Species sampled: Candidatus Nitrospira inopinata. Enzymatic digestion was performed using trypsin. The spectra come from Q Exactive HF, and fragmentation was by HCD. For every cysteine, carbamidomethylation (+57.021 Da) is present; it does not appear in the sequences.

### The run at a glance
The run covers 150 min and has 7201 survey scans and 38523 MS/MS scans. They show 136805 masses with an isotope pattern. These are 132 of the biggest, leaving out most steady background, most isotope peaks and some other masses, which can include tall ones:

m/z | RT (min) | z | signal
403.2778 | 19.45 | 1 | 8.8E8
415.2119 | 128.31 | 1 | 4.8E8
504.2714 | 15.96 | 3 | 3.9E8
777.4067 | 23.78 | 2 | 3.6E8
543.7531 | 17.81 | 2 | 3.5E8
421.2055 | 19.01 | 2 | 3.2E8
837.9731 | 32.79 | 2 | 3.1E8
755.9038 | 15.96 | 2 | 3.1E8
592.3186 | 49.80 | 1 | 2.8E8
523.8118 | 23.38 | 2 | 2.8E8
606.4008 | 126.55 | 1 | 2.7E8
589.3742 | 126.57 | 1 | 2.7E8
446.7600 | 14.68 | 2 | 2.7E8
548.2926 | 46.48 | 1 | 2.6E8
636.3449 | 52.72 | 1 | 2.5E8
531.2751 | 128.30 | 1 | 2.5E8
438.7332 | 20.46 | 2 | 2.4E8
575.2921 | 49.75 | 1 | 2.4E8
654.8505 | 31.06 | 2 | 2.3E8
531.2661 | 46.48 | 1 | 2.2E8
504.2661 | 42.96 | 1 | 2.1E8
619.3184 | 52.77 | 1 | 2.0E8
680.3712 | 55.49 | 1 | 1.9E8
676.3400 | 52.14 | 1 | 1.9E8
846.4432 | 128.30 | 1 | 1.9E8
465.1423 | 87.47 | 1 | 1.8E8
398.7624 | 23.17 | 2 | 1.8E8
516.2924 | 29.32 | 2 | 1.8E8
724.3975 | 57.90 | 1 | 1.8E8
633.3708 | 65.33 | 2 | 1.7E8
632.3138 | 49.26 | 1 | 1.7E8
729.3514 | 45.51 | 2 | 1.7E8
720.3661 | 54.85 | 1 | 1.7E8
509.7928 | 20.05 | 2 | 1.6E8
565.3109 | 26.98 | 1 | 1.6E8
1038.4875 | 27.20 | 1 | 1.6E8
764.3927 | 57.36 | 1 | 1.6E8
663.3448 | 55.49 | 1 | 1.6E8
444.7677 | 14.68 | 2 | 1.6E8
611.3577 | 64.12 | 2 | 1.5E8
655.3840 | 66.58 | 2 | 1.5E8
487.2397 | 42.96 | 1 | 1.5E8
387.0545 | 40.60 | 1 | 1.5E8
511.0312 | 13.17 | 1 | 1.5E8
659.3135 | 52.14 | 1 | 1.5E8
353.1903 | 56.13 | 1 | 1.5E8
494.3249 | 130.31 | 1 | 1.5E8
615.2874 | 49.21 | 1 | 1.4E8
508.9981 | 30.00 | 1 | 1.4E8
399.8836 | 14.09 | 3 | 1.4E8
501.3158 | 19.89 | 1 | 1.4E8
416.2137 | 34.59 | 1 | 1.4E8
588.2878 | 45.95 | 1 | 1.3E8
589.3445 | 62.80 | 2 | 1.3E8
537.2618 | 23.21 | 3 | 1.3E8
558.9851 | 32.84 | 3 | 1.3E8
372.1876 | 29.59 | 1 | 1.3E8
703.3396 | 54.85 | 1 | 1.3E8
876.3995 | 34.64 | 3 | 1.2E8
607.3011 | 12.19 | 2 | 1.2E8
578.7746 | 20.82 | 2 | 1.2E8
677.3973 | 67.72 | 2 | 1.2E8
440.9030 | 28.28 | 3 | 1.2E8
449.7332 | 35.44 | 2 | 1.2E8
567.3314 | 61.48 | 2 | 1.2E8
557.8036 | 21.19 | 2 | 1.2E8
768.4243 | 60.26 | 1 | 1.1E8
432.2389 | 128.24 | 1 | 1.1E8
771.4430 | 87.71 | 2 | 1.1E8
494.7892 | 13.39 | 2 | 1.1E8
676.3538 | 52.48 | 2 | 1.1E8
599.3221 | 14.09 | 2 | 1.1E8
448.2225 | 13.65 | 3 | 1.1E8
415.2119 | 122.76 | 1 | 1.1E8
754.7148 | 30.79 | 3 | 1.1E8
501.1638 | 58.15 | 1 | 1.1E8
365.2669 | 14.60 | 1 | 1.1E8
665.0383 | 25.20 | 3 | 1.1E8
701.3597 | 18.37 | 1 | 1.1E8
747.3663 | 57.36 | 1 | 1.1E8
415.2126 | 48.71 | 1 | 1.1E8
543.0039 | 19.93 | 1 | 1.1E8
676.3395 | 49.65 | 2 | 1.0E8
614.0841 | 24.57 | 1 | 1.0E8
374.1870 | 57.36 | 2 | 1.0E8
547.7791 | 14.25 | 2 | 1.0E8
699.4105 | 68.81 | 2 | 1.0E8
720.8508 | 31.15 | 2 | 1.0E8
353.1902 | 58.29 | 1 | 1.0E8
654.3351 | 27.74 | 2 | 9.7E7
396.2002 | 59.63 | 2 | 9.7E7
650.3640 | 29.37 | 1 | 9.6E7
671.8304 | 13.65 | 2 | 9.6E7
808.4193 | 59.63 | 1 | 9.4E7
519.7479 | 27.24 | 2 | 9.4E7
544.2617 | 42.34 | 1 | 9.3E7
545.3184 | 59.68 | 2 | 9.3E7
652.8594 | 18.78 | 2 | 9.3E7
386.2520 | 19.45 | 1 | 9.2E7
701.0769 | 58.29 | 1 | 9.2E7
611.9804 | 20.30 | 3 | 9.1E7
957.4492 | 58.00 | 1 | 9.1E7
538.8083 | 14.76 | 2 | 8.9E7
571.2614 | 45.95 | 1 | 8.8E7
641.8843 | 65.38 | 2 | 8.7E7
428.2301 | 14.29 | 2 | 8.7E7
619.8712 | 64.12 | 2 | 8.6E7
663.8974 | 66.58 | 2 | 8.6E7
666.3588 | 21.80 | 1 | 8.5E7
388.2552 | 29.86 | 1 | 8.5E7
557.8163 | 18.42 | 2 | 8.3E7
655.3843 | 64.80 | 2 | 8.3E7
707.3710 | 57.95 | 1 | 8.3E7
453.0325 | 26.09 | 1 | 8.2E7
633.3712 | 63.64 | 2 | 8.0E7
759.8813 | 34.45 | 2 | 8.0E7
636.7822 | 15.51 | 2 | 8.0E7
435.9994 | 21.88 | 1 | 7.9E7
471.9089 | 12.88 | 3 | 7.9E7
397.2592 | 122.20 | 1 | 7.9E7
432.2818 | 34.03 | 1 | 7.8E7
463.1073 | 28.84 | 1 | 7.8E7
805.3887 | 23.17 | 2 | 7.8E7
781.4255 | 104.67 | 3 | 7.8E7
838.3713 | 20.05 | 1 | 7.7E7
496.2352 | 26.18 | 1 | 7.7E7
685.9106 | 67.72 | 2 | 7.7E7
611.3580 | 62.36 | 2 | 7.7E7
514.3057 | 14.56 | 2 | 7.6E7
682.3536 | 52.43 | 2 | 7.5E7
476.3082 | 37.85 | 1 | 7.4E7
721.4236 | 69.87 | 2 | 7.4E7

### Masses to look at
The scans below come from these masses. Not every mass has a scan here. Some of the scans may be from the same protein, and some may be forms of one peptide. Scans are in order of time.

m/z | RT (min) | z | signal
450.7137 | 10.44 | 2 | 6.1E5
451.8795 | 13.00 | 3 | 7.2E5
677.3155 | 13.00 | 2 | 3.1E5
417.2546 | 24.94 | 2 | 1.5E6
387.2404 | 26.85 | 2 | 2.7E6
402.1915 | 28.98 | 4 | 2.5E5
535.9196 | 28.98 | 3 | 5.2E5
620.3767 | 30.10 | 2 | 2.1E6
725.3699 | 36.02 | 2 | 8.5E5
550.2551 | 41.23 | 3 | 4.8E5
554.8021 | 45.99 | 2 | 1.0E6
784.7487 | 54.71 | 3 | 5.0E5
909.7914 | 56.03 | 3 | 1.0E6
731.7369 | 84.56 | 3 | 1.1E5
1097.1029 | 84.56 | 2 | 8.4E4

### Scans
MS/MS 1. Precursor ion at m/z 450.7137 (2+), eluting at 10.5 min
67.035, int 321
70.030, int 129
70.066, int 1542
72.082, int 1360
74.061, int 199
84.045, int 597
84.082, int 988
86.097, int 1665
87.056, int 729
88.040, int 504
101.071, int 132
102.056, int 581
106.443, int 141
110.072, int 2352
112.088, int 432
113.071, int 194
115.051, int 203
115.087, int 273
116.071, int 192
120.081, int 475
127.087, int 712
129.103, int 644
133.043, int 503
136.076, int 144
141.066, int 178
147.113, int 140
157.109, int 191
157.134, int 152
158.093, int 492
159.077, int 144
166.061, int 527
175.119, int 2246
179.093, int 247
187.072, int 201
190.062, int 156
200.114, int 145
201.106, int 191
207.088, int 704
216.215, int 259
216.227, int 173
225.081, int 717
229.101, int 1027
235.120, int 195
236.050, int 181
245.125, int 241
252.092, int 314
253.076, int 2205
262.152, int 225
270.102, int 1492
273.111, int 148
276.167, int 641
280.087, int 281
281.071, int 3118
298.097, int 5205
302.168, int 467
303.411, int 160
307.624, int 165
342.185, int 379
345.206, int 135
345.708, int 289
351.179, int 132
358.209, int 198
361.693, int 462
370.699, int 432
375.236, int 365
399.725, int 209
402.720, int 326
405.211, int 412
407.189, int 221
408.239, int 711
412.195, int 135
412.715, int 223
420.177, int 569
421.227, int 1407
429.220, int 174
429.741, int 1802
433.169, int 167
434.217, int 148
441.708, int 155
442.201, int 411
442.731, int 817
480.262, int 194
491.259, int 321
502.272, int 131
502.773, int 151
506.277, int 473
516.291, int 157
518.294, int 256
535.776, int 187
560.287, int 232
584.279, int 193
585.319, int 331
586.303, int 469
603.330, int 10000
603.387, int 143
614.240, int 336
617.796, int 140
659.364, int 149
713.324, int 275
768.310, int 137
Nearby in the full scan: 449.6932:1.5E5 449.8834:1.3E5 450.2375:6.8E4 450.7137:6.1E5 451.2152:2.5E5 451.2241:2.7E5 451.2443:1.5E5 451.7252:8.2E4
Labelled peaks:
| m/z | ion |
|---|---|
| 175.12 | y1 +R |
| 262.15 | y2 +S |
| 375.24 | y3 +I |
| 506.28 | y4 +M |
| 603.33 | y5 +P |
| 302.17 | y5^2 |
| 370.70 | y6^2 +H |
| 298.10 | b2 +CH |
| 157.11 | y1-H2O |
| 158.09 | y1-NH3 |
| 245.13 | y2-NH3 |
| 358.21 | y3-NH3 |
| 585.32 | y5-H2O |
| 586.30 | y5-NH3 |
| 361.69 | y6-H2O^2 |
| 280.09 | b2-H2O |
| 133.04 | a1 |
| 270.10 | a2 |
| 441.71 | parent-H2O^2 |
| 442.20 | parent-NH3^2 |
| 201.11 | PM-CO internal |
| 229.10 | PM internal |
| 235.12 | HP internal |
| 342.19 | PMI internal |
| 429.22 | PMIS internal |
| 70.07 | Imm-P |
| 86.10 | Imm-L/I |
| 110.07 | Imm-H |
| 112.09 | Imm-R-NH3 |
Peptide: CHPMISR
Estimated confidence: 99%
From: 1,4-alpha-glucan branching enzyme GlgB (glgB, A0A0S4KTH6, Candidatus Nitrospira)

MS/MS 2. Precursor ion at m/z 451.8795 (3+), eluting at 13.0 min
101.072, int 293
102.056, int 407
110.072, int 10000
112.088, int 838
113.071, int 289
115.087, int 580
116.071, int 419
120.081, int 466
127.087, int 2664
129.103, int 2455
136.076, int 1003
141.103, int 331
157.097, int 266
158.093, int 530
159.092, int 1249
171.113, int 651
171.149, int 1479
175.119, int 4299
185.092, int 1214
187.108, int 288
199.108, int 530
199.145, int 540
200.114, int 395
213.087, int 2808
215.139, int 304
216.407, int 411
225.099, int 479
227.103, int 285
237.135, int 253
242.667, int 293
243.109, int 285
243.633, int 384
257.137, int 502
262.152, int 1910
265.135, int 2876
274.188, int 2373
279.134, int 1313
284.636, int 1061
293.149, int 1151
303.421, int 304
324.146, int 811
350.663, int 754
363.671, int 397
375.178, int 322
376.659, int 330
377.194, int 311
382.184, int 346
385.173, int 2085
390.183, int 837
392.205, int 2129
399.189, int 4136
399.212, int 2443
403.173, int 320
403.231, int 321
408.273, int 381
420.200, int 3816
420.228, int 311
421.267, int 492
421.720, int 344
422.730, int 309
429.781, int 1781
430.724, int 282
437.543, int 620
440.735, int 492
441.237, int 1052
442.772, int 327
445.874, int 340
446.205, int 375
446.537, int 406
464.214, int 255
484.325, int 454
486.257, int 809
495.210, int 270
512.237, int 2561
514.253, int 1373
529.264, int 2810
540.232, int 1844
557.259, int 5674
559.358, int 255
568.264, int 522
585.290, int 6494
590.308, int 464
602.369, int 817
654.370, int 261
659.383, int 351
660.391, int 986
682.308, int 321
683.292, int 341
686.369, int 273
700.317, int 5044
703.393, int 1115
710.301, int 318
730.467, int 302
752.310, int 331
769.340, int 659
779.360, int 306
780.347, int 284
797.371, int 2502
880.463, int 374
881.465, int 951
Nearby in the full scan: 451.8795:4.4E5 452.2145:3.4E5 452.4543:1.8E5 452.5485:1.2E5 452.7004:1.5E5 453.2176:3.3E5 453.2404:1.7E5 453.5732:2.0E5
Labelled peaks:
| m/z | ion |
|---|---|
| 175.12 | y1 +R |
| 262.15 | y2 +S |
| 399.21 | y3 +H |
| 585.29 | y4 +W |
| 293.15 | y4^2 |
| 700.32 | y5 +D |
| 350.66 | y5^2 |
| 797.37 | y6 +P |
| 399.19 | y6^2 |
| 200.11 | b1 +[+43.0058]-R |
| 257.14 | b2 +G |
| 420.20 | b3 +Y |
| 557.26 | b4 +H |
| 279.13 | b4^2 |
| 769.34 | b6 +PD |
| 385.17 | b6^2 |
| 158.09 | y1-NH3 |
| 382.18 | y3-NH3 |
| 568.26 | y4-NH3 |
| 284.64 | y4-NH3^2 |
| 682.31 | y5-H2O |
| 683.29 | y5-NH3 |
| 779.36 | y6-H2O |
| 780.35 | y6-NH3 |
| 390.18 | y6-H2O^2 |
| 403.17 | b3-NH3 |
| 540.23 | b4-NH3 |
| 752.31 | b6-NH3 |
| 376.66 | b6-NH3^2 |
| 392.21 | a3 |
| 529.26 | a4 |
| 445.87 | parent-H2O^3 |
| 446.21 | parent-NH3^3 |
| 185.09 | PD-CO internal |
| 213.09 | PD internal |
| 225.10 | HS internal |
| 324.15 | WH internal |
| 110.07 | Imm-H |
| 112.09 | Imm-R-NH3 |
| 136.08 | Imm-Y |
| 159.09 | Imm-W |
| 446.54 | parent-NH3^3 13C |
Peptide: [+43.0058]-RGYHPDWHSR
Estimated confidence: 90%
From: 1,4-alpha-glucan branching enzyme GlgB (glgB, A0A0S4KTH6, Candidatus Nitrospira)

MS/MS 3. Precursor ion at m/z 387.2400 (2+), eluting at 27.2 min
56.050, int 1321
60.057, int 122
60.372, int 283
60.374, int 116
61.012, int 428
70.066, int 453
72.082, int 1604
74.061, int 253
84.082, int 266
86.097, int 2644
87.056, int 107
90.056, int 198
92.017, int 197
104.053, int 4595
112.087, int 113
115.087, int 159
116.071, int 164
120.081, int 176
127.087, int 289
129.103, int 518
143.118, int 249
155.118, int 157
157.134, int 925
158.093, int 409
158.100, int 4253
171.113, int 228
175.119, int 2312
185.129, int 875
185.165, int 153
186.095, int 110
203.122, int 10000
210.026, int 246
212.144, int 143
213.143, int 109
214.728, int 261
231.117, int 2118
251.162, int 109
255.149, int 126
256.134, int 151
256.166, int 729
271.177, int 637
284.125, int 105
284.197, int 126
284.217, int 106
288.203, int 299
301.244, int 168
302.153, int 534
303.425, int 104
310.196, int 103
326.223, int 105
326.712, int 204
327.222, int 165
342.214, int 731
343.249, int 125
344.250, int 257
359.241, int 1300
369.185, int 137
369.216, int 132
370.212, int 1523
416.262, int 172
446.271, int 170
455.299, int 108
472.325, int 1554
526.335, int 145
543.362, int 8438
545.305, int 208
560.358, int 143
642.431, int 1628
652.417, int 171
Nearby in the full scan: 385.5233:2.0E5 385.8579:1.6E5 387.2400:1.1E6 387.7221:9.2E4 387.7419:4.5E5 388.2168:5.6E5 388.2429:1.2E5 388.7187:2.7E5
Labelled peaks:
| m/z | ion |
|---|---|
| 175.12 | y1 +R |
| 288.20 | y2 +L |
| 359.24 | y3 +A |
| 472.33 | y4 +I |
| 543.36 | y5 +A |
| 642.43 | y6 +V |
| 231.12 | b2 +MV |
| 302.15 | b3 +A |
| 158.09 | y1-NH3 |
| 271.18 | y2-NH3 |
| 342.21 | y3-NH3 |
| 455.30 | y4-NH3 |
| 526.34 | y5-NH3 |
| 203.12 | a2 |
| 143.12 | VA-CO internal |
| 157.13 | AI-CO internal |
| 171.11 | VA internal |
| 185.13 | AI internal |
| 256.17 | AIA internal |
| 284.20 | VAI internal |
| 72.08 | Imm-V |
| 86.10 | Imm-L/I |
| 104.05 | Imm-M |
| 112.09 | Imm-R-NH3 |
Peptide: MVAIALR
Estimated confidence: 99%
From: ATP-dependent protease ATPase subunit HslU (hslU, A0A0S4KRS9, Candidatus Nitrospira)

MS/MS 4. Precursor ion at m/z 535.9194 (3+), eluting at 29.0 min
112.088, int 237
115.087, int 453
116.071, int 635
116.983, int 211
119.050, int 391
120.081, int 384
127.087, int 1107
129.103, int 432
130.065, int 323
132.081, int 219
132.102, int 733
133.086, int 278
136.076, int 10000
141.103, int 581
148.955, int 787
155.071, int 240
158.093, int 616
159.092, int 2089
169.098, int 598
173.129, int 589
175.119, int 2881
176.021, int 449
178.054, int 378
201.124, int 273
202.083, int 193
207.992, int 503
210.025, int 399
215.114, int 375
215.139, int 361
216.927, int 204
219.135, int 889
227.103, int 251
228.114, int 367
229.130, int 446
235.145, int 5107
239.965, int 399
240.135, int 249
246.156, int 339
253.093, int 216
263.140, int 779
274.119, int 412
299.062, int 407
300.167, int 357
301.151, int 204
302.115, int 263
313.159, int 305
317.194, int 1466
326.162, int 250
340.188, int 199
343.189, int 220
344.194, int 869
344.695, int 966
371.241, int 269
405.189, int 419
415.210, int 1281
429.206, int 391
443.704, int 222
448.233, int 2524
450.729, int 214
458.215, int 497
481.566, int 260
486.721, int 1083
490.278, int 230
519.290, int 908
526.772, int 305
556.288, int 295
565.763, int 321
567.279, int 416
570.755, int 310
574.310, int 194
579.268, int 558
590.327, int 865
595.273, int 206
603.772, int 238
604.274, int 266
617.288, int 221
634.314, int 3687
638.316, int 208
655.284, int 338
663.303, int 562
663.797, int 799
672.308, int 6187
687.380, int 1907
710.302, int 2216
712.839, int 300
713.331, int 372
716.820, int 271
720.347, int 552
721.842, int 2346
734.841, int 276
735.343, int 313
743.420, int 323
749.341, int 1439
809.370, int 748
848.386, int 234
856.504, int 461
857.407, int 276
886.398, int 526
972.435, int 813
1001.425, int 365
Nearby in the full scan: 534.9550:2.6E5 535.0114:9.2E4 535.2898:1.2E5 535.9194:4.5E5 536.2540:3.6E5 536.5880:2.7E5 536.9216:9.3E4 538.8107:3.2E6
Labelled peaks:
| m/z | ion |
|---|---|
| 175.12 | y1 +R |
| 246.16 | y2 +A |
| 317.19 | y3 +A |
| 448.23 | y4 +M |
| 634.31 | y5 +W |
| 749.34 | y6 +D |
| 886.40 | y7 +H |
| 443.70 | y7^2 |
| 1001.43 | y8 +D |
| 579.27 | y9^2 +R |
| 672.31 | y10^2 +W |
| 721.84 | y11^2 +V |
| 481.57 | y11^3 |
| 263.14 | b2 +YV |
| 720.35 | b5 +WRD |
| 857.41 | b6 +H |
| 429.21 | b6^2 |
| 972.44 | b7 +D |
| 486.72 | b7^2 |
| 158.09 | y1-NH3 |
| 229.13 | y2-NH3 |
| 300.17 | y3-NH3 |
| 617.29 | y5-NH3 |
| 663.30 | y10-H2O^2 |
| 663.80 | y10-NH3^2 |
| 712.84 | y11-H2O^2 |
| 713.33 | y11-NH3^2 |
| 570.76 | b8-H2O^2 |
| 235.15 | a2 |
| 253.09 | DH internal |
| 274.12 | DW-CO internal |
| 302.12 | DW internal |
| 343.19 | WR internal |
| 458.22 | WRD internal |
| 595.27 | WRDH internal |
| 112.09 | Imm-R-NH3 |
| 136.08 | Imm-Y |
| 159.09 | Imm-W |
Peptide: YVWRDHDWMAAR
Estimated confidence: 99%
From: 1,4-alpha-glucan branching enzyme GlgB (glgB, A0A0S4KTH6, Candidatus Nitrospira)

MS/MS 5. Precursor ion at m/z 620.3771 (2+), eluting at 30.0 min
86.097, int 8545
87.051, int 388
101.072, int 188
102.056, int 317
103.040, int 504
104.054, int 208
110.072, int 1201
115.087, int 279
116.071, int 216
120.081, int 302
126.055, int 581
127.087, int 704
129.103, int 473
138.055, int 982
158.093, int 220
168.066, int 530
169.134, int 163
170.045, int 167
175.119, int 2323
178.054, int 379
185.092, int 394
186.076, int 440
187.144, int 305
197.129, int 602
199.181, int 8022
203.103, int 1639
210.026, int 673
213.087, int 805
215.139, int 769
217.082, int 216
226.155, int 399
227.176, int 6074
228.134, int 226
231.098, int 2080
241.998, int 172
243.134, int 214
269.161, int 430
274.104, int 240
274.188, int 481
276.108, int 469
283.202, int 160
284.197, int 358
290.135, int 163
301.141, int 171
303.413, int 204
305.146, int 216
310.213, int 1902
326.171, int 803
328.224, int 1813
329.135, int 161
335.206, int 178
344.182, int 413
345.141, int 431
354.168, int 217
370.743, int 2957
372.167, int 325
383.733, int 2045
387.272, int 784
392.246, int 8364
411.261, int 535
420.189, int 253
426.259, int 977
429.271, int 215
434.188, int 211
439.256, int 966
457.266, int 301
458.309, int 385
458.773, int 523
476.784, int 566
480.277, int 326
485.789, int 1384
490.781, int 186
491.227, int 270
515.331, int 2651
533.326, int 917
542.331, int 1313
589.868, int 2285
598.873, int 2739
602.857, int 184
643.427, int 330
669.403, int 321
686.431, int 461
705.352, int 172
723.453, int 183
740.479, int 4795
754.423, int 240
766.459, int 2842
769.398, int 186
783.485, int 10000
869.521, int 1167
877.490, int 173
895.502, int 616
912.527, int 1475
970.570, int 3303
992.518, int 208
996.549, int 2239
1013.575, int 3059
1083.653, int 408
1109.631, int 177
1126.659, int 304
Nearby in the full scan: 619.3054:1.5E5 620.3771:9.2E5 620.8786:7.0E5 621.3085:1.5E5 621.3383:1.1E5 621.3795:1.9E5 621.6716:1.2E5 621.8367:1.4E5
Labelled peaks:
| m/z | ion |
|---|---|
| 175.12 | y1 +R |
| 274.19 | y2 +V |
| 387.27 | y3 +L |
| 458.31 | y4 +A |
| 515.33 | y5 +G |
| 686.43 | y6 +K[+43.0058] |
| 783.49 | y7 +P |
| 392.25 | y7^2 |
| 912.53 | y8 +E |
| 1013.58 | y9 +T |
| 1126.66 | y10 +L |
| 227.18 | b2 +IL |
| 328.22 | b3 +T |
| 457.27 | b4 +E |
| 158.09 | y1-NH3 |
| 669.40 | y6-NH3 |
| 335.21 | y6-NH3^2 |
| 766.46 | y7-NH3 |
| 383.73 | y7-NH3^2 |
| 895.50 | y8-NH3 |
| 996.55 | y9-NH3 |
| 1109.63 | y10-NH3 |
| 310.21 | b3-H2O |
| 439.26 | b4-H2O |
| 199.18 | a2 |
| 429.27 | a4 |
| 187.14 | LT-CO internal |
| 197.13 | LT-H2O internal |
| 203.10 | TE-CO internal |
| 213.09 | TE-H2O internal |
| 215.14 | LT internal |
| 231.10 | TE internal |
| 269.16 | PK[+43.0058] internal |
| 284.20 | ALV internal |
| 326.17 | LTE-H2O internal |
| 344.18 | LTE internal |
| 86.10 | Imm-L/I |
| 102.06 | Imm-E |
Peptide: ILTEPK[+43.0058]GALVR
Estimated confidence: 90%
From: ATP-dependent protease ATPase subunit HslU (hslU, A0A0S4KRS9, Candidatus Nitrospira)

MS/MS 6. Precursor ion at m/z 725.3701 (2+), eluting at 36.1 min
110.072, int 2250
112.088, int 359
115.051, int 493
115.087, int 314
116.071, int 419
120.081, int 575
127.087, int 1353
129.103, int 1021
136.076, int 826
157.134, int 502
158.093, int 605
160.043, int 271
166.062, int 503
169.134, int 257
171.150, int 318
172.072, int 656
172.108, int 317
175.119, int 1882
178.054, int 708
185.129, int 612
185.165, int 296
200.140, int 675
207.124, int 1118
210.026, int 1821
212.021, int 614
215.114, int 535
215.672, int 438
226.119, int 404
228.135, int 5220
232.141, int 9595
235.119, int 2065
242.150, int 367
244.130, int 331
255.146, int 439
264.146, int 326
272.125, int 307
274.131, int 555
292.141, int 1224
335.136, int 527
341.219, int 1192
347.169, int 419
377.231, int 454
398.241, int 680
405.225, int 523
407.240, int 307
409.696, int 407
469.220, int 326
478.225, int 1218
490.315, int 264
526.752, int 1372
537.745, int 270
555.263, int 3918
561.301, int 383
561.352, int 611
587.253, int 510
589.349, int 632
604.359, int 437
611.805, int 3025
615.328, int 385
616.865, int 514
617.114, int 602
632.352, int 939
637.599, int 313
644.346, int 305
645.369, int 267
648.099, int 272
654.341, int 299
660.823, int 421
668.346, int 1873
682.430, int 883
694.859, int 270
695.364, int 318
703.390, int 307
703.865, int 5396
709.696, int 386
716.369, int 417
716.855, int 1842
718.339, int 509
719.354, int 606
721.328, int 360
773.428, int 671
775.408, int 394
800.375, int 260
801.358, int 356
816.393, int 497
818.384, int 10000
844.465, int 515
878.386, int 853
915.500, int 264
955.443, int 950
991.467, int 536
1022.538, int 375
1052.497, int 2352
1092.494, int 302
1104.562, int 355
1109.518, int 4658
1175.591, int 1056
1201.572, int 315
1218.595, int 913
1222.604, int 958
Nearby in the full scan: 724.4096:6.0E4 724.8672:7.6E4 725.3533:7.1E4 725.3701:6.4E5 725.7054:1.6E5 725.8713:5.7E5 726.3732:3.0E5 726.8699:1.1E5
Labelled peaks:
| m/z | ion |
|---|---|
| 175.12 | y1 +R |
| 232.14 | y2 +G |
| 347.17 | y3 +D |
| 561.30 | y5 +TI |
| 721.33 | y6 +C |
| 818.38 | y7 +P |
| 409.70 | y7^2 |
| 955.44 | y8 +H |
| 478.23 | y8^2 |
| 1052.50 | y9 +P |
| 526.75 | y9^2 |
| 1109.52 | y10 +G |
| 555.26 | y10^2 |
| 1222.60 | y11 +L |
| 611.81 | y11^2 |
| 668.35 | y12^2 +L |
| 115.05 | b1 +[+43.0058]-A |
| 228.14 | b2 +L |
| 341.22 | b3 +L |
| 398.24 | b4 +G |
| 632.35 | b6 +PH |
| 1218.60 | b11 |
| 158.09 | y1-NH3 |
| 215.11 | y2-NH3 |
| 800.38 | y7-H2O |
| 801.36 | y7-NH3 |
| 469.22 | y8-H2O^2 |
| 1092.49 | y10-NH3 |
| 200.14 | a2 |
| 604.36 | a6 |
| 716.37 | parent-H2O^2 |
| 716.86 | parent-NH3^2 |
| 207.12 | PH-CO internal |
| 235.12 | PH internal |
| 292.14 | GPH internal |
| 405.23 | LGPH internal |
| 587.25 | PCTID internal |
| 110.07 | Imm-H |
| 112.09 | Imm-R-NH3 |
Peptide: [+43.0058]-ALLGPHPCTIDGR
Estimated confidence: 85%
From: 1,4-alpha-glucan branching enzyme GlgB (glgB, A0A0S4KTH6, Candidatus Nitrospira)

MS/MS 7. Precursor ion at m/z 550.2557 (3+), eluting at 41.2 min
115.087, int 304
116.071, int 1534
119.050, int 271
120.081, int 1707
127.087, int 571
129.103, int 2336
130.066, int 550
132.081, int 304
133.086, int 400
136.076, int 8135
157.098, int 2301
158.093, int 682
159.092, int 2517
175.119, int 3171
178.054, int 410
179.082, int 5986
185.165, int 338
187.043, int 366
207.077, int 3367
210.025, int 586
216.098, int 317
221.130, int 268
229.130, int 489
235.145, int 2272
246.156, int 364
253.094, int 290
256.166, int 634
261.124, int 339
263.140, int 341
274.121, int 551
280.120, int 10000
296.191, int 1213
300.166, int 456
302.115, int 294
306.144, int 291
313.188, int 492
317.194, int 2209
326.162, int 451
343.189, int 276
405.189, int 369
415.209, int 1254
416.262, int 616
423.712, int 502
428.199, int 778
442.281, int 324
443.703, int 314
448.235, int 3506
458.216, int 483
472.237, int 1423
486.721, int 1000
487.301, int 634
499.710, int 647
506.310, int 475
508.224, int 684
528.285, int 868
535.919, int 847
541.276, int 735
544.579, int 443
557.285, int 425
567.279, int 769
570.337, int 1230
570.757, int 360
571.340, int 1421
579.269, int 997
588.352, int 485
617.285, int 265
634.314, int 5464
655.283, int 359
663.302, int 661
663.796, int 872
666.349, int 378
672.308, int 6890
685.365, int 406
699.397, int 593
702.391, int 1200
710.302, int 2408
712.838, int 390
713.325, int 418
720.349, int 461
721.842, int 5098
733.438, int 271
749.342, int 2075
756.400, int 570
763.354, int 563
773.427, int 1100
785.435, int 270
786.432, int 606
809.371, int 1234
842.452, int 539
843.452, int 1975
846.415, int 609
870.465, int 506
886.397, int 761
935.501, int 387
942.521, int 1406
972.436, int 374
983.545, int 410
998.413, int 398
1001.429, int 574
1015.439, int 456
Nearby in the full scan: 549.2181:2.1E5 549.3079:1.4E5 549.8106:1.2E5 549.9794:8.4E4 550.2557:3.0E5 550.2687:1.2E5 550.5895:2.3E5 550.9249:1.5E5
Relative to scan 4, the neutral mass is about 43.01 Da heavier. The peaks in common include that scan's y5, y6, y7, y7^2, y8, y9^2, y10^2 and y11^2. Moved by the same mass, divided by the ion's charge: scan 4's b2 to 306.14, b5 to 763.35, b7 to 1015.44, b7^2 to 508.22.
Labelled peaks:
| m/z | ion |
|---|---|
| 175.12 | y1 +R |
| 246.16 | y2 +A |
| 317.19 | y3 +A |
| 448.24 | y4 +M |
| 634.31 | y5 +W |
| 749.34 | y6 +D |
| 886.40 | y7 +H |
| 443.70 | y7^2 |
| 1001.43 | y8 +D |
| 579.27 | y9^2 +R |
| 672.31 | y10^2 +W |
| 721.84 | y11^2 +V |
| 207.08 | b1 +[+43.0058]-Y |
| 306.14 | b2 +V |
| 763.35 | b5 +WRD |
| 1015.44 | b7 +HD |
| 508.22 | b7^2 |
| 158.09 | y1-NH3 |
| 229.13 | y2-NH3 |
| 300.17 | y3-NH3 |
| 617.29 | y5-NH3 |
| 570.76 | y9-NH3^2 |
| 663.30 | y10-H2O^2 |
| 663.80 | y10-NH3^2 |
| 712.84 | y11-H2O^2 |
| 713.33 | y11-NH3^2 |
| 998.41 | b7-NH3 |
| 499.71 | b7-NH3^2 |
| 179.08 | a1 |
| 544.58 | parent-NH3^3 |
| 253.09 | DH internal |
| 274.12 | MAA internal |
| 302.12 | DW internal |
| 343.19 | WR internal |
| 458.22 | WRD internal |
| 557.29 | VWRD internal |
| 136.08 | Imm-Y |
| 159.09 | Imm-W |
Peptide: [+43.0058]-YVWRDHDWMAAR
Estimated confidence: 85%
From: 1,4-alpha-glucan branching enzyme GlgB (glgB, A0A0S4KTH6, Candidatus Nitrospira)

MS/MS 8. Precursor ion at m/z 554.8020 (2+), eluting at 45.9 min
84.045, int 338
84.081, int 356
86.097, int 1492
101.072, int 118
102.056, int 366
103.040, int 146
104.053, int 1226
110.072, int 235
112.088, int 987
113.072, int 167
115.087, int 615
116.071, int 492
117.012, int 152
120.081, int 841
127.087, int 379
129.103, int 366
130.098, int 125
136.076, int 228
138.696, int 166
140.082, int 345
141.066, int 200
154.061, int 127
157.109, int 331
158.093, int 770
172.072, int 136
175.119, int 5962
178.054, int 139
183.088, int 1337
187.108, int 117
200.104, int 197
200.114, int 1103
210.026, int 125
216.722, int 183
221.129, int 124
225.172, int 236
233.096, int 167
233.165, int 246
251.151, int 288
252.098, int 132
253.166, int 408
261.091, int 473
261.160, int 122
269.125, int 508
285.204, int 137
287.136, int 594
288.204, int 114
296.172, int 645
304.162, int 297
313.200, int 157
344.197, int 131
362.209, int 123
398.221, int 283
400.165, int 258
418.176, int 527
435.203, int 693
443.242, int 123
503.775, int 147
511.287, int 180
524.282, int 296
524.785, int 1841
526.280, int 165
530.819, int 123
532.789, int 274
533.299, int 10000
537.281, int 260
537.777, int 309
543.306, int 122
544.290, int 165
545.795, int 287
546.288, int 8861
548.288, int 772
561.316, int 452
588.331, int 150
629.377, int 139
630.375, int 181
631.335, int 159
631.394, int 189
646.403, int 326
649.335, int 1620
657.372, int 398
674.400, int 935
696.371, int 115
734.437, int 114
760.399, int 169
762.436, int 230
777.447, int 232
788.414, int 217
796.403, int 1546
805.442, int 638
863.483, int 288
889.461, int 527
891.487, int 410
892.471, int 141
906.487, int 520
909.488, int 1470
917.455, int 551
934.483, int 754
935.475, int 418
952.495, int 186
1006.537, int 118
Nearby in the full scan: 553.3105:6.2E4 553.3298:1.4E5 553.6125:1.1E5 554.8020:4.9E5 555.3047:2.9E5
Labelled peaks:
| m/z | ion |
|---|---|
| 175.12 | y1 +R |
| 304.16 | y2 +E |
| 435.20 | y3 +M |
| 548.29 | y4 +I |
| 649.34 | y5 +T |
| 796.40 | y6 +F |
| 909.49 | y7 +L |
| 200.11 | b1 +[+43.0058]-R |
| 313.20 | b2 +L |
| 561.32 | b4 +FT |
| 674.40 | b5 +I |
| 805.44 | b6 +M |
| 934.48 | b7 +E |
| 157.11 | y1-H2O |
| 158.09 | y1-NH3 |
| 287.14 | y2-NH3 |
| 418.18 | y3-NH3 |
| 296.17 | b2-NH3 |
| 443.24 | b3-NH3 |
| 543.31 | b4-H2O |
| 544.29 | b4-NH3 |
| 657.37 | b5-NH3 |
| 788.41 | b6-NH3 |
| 917.46 | b7-NH3 |
| 285.20 | a2 |
| 646.40 | a5 |
| 777.45 | a6 |
| 906.49 | a7 |
| 545.80 | parent-H2O^2 |
| 546.29 | parent-NH3^2 |
| 233.10 | ME-CO internal |
| 233.17 | LF-CO internal |
| 261.09 | ME internal |
| 261.16 | LF internal |
| 344.20 | LFT-H2O internal |
| 362.21 | LFT internal |
| 84.05 | Imm-E-H2O |
| 86.10 | Imm-L/I |
| 102.06 | Imm-E |
| 104.05 | Imm-M |
| 112.09 | Imm-R-NH3 |
| 120.08 | Imm-F |
Peptide: [+43.0058]-RLFTIMER
Estimated confidence: 90%
From: ATP-dependent protease ATPase subunit HslU (hslU, A0A0S4KRS9, Candidatus Nitrospira)

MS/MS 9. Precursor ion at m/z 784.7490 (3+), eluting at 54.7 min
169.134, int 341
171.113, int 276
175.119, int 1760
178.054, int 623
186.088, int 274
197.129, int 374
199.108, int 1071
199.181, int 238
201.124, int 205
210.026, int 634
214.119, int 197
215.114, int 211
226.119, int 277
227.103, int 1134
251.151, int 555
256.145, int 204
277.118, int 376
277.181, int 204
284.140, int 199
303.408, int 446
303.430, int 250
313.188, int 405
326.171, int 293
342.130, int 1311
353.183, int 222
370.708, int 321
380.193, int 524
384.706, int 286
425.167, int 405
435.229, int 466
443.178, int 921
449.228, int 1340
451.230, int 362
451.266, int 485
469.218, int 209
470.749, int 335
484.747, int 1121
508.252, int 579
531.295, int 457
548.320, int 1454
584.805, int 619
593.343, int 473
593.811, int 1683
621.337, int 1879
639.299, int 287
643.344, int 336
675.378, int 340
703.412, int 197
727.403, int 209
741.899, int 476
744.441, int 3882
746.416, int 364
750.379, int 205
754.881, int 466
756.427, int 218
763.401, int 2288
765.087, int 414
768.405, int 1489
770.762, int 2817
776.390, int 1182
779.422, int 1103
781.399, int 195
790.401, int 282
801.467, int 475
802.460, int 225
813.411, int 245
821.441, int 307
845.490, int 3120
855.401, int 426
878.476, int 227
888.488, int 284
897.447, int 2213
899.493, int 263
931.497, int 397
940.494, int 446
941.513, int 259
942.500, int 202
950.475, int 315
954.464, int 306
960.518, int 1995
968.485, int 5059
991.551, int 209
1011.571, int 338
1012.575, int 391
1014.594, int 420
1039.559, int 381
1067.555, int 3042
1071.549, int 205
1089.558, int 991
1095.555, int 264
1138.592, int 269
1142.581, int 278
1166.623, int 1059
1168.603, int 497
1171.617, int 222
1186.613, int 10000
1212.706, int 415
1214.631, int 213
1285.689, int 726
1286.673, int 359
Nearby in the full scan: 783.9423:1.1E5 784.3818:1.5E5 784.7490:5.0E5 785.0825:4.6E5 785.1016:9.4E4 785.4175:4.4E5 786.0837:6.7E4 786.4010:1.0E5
Labelled peaks:
| m/z | ion |
|---|---|
| 175.12 | y1 +R |
| 451.27 | y3 +LY |
| 548.32 | y4 +P |
| 744.44 | y6 +PV |
| 845.49 | y7 +T |
| 960.52 | y8 +D |
| 1089.56 | y9 +E |
| 1186.61 | y10 +P |
| 593.81 | y10^2 |
| 1285.69 | y11 +V |
| 643.34 | y11^2 |
| 251.15 | b2 +LH |
| 380.19 | b3 +E |
| 451.23 | b4 +A |
| 226.12 | b4^2 |
| 508.25 | b5 +G |
| 621.34 | b6 +L |
| 768.41 | b7 +F |
| 384.71 | b7^2 |
| 897.45 | b8 +E |
| 449.23 | b8^2 |
| 968.49 | b9 +A |
| 484.75 | b9^2 |
| 1067.56 | b10 +V |
| 1166.62 | b11 +V |
| 531.30 | y4-NH3 |
| 942.50 | y8-H2O |
| 1071.55 | y9-H2O |
| 1168.60 | y10-H2O |
| 584.81 | y10-H2O^2 |
| 950.48 | b9-H2O |
| 593.34 | a6 |
| 940.49 | a9 |
| 1039.56 | a10 |
| 169.13 | VP-CO internal |
| 171.11 | GL internal |
| 197.13 | VP internal |
| 199.11 | TP internal |
| 227.10 | PE internal |
| 277.12 | FE internal |
| 326.17 | VPE internal |
| 342.13 | PED internal |
| 443.18 | PEDT internal |
| 639.30 | PEDTPV internal |
Peptide: LHEAGLFEAVVPEDTPVPLYR
Estimated confidence: 99%
From: 1,4-alpha-glucan branching enzyme GlgB (glgB, A0A0S4KTH6, Candidatus Nitrospira)

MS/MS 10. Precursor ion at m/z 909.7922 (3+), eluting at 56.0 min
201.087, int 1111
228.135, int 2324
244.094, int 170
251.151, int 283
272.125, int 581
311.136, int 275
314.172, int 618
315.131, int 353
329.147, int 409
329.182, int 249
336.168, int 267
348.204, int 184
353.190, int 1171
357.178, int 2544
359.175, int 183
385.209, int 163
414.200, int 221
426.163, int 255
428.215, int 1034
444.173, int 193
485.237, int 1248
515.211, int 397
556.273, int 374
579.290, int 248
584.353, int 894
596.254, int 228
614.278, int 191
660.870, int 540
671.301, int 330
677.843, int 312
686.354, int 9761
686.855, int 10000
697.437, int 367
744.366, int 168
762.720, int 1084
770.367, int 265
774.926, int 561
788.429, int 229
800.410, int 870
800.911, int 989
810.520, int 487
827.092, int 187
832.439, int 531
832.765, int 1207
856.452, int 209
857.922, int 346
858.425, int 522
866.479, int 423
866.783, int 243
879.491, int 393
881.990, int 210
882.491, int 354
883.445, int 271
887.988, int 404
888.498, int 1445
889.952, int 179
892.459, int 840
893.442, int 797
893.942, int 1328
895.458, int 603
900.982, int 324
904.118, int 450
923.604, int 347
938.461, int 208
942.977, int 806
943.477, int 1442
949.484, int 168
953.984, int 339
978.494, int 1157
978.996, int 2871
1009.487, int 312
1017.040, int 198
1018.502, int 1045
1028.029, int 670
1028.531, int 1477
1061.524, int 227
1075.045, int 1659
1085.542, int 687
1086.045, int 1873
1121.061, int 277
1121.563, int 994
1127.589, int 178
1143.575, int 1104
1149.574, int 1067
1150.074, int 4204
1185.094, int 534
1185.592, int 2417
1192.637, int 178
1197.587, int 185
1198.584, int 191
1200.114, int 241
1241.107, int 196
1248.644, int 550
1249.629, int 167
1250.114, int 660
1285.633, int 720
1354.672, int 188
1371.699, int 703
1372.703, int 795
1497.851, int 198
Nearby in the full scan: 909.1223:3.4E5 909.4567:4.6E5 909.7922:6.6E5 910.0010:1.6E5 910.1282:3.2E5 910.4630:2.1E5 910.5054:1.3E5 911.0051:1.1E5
Labelled peaks: -
Peptide: unidentified

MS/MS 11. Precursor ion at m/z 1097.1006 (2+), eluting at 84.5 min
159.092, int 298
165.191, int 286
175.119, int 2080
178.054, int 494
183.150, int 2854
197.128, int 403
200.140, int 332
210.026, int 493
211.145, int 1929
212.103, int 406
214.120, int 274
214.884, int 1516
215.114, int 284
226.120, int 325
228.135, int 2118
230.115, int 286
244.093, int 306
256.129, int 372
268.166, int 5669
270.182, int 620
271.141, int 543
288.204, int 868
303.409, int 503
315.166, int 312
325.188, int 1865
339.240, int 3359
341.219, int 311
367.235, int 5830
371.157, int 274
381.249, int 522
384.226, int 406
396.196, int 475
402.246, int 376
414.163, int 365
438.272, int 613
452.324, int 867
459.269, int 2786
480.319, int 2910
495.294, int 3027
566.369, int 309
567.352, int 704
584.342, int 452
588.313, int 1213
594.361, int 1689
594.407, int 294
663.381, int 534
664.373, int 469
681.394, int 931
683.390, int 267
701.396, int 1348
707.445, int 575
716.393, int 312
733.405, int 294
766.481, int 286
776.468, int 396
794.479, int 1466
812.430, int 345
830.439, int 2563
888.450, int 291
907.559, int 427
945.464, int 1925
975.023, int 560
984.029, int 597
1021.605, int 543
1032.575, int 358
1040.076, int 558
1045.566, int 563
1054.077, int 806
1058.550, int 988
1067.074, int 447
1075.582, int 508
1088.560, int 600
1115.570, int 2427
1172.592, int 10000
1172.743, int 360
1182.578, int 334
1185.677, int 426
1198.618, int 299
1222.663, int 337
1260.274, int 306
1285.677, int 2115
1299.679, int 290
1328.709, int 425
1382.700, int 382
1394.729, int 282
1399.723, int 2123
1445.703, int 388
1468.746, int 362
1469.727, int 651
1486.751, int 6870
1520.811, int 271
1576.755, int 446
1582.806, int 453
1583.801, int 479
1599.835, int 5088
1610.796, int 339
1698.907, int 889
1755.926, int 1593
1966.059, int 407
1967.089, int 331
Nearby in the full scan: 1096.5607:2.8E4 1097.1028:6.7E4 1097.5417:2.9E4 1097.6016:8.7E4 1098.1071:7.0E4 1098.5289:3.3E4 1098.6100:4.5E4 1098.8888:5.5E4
Labelled peaks:
| m/z | ion |
|---|---|
| 175.12 | y1 +R |
| 288.20 | y2 +L |
| 402.25 | y3 +N |
| 459.27 | y4 +G |
| 588.31 | y5 +E |
| 701.40 | y6 +L |
| 830.44 | y7 +E |
| 945.46 | y8 +D |
| 1058.55 | y9 +L |
| 1115.57 | y10 +G |
| 1172.59 | y11 +G |
| 1285.68 | y12 +I |
| 1399.72 | y13 +N |
| 1486.75 | y14 +S |
| 1599.84 | y15 +I |
| 1698.91 | y16 +V |
| 1755.93 | y17 +G |
| 1966.06 | y19 +PI |
| 1040.08 | y20^2 +L |
| 228.14 | b2 +[+43.0058]-AL |
| 325.19 | b3 +P |
| 438.27 | b4 +I |
| 495.29 | b5 +G |
| 594.36 | b6 +V |
| 707.45 | b7 +I |
| 794.48 | b8 +S |
| 1021.61 | b10 +NI |
| 683.39 | y6-H2O |
| 812.43 | y7-H2O |
| 1382.70 | y13-NH3 |
| 1468.75 | y14-H2O |
| 1469.73 | y14-NH3 |
| 1582.81 | y15-NH3 |
| 975.02 | y19-NH3^2 |
| 776.47 | b8-H2O |
| 200.14 | a2 |
| 566.37 | a6 |
| 766.48 | a8 |
| 183.15 | LP-CO internal |
| 211.15 | LP internal |
| 268.17 | PIG internal |
| 270.18 | IGV internal |
| 315.17 | ISN internal |
| 341.22 | IGGL internal |
| 367.24 | PIGV internal |
| 381.25 | LPIG internal |
| 480.32 | PIGVI internal |
| 567.35 | PIGVIS internal |
| 1583.80 | y15-NH3 13C |
Peptide: [+43.0058]-ALPIGVISNIGGLDELEGNLR
Estimated confidence: 90%
From: ATP-dependent protease ATPase subunit HslU (hslU, A0A0S4KRS9, Candidatus Nitrospira)

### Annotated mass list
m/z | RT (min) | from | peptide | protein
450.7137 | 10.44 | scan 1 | CHPMISR | glgB
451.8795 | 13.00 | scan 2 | [+43.0058]-RGYHPDWHSR | glgB
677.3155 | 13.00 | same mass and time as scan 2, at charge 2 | [+43.0058]-RGYHPDWHSR | glgB
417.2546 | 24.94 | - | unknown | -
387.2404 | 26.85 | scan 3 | MVAIALR | hslU
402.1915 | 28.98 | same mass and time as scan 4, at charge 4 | YVWRDHDWMAAR | glgB
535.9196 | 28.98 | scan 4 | YVWRDHDWMAAR | glgB
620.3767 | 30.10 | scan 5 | ILTEPK[+43.0058]GALVR | hslU
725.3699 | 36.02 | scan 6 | [+43.0058]-ALLGPHPCTIDGR | glgB
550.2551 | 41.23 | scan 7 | [+43.0058]-YVWRDHDWMAAR | glgB
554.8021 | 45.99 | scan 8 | [+43.0058]-RLFTIMER | hslU
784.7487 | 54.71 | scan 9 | LHEAGLFEAVVPEDTPVPLYR | glgB
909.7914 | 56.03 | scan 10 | unknown | -
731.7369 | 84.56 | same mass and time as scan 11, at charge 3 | [+43.0058]-ALPIGVISNIGGLDELEGNLR | hslU
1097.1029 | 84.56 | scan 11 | [+43.0058]-ALPIGVISNIGGLDELEGNLR | hslU

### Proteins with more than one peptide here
- Scans 1, 2, 4, 6, 7 and 9: 5 peptides of 1,4-alpha-glucan branching enzyme GlgB (glgB, A0A0S4KTH6, Candidatus Nitrospira). These scans cover residues 25-37, 69-89, 170-176, 234-245 and 377-386 of its 738 residues.
- Scans 3, 5, 8 and 11: 4 peptides of ATP-dependent protease ATPase subunit HslU (hslU, A0A0S4KRS9, Candidatus Nitrospira). These scans cover residues 38-44, 199-219, 362-372 and 413-420 of its 462 residues.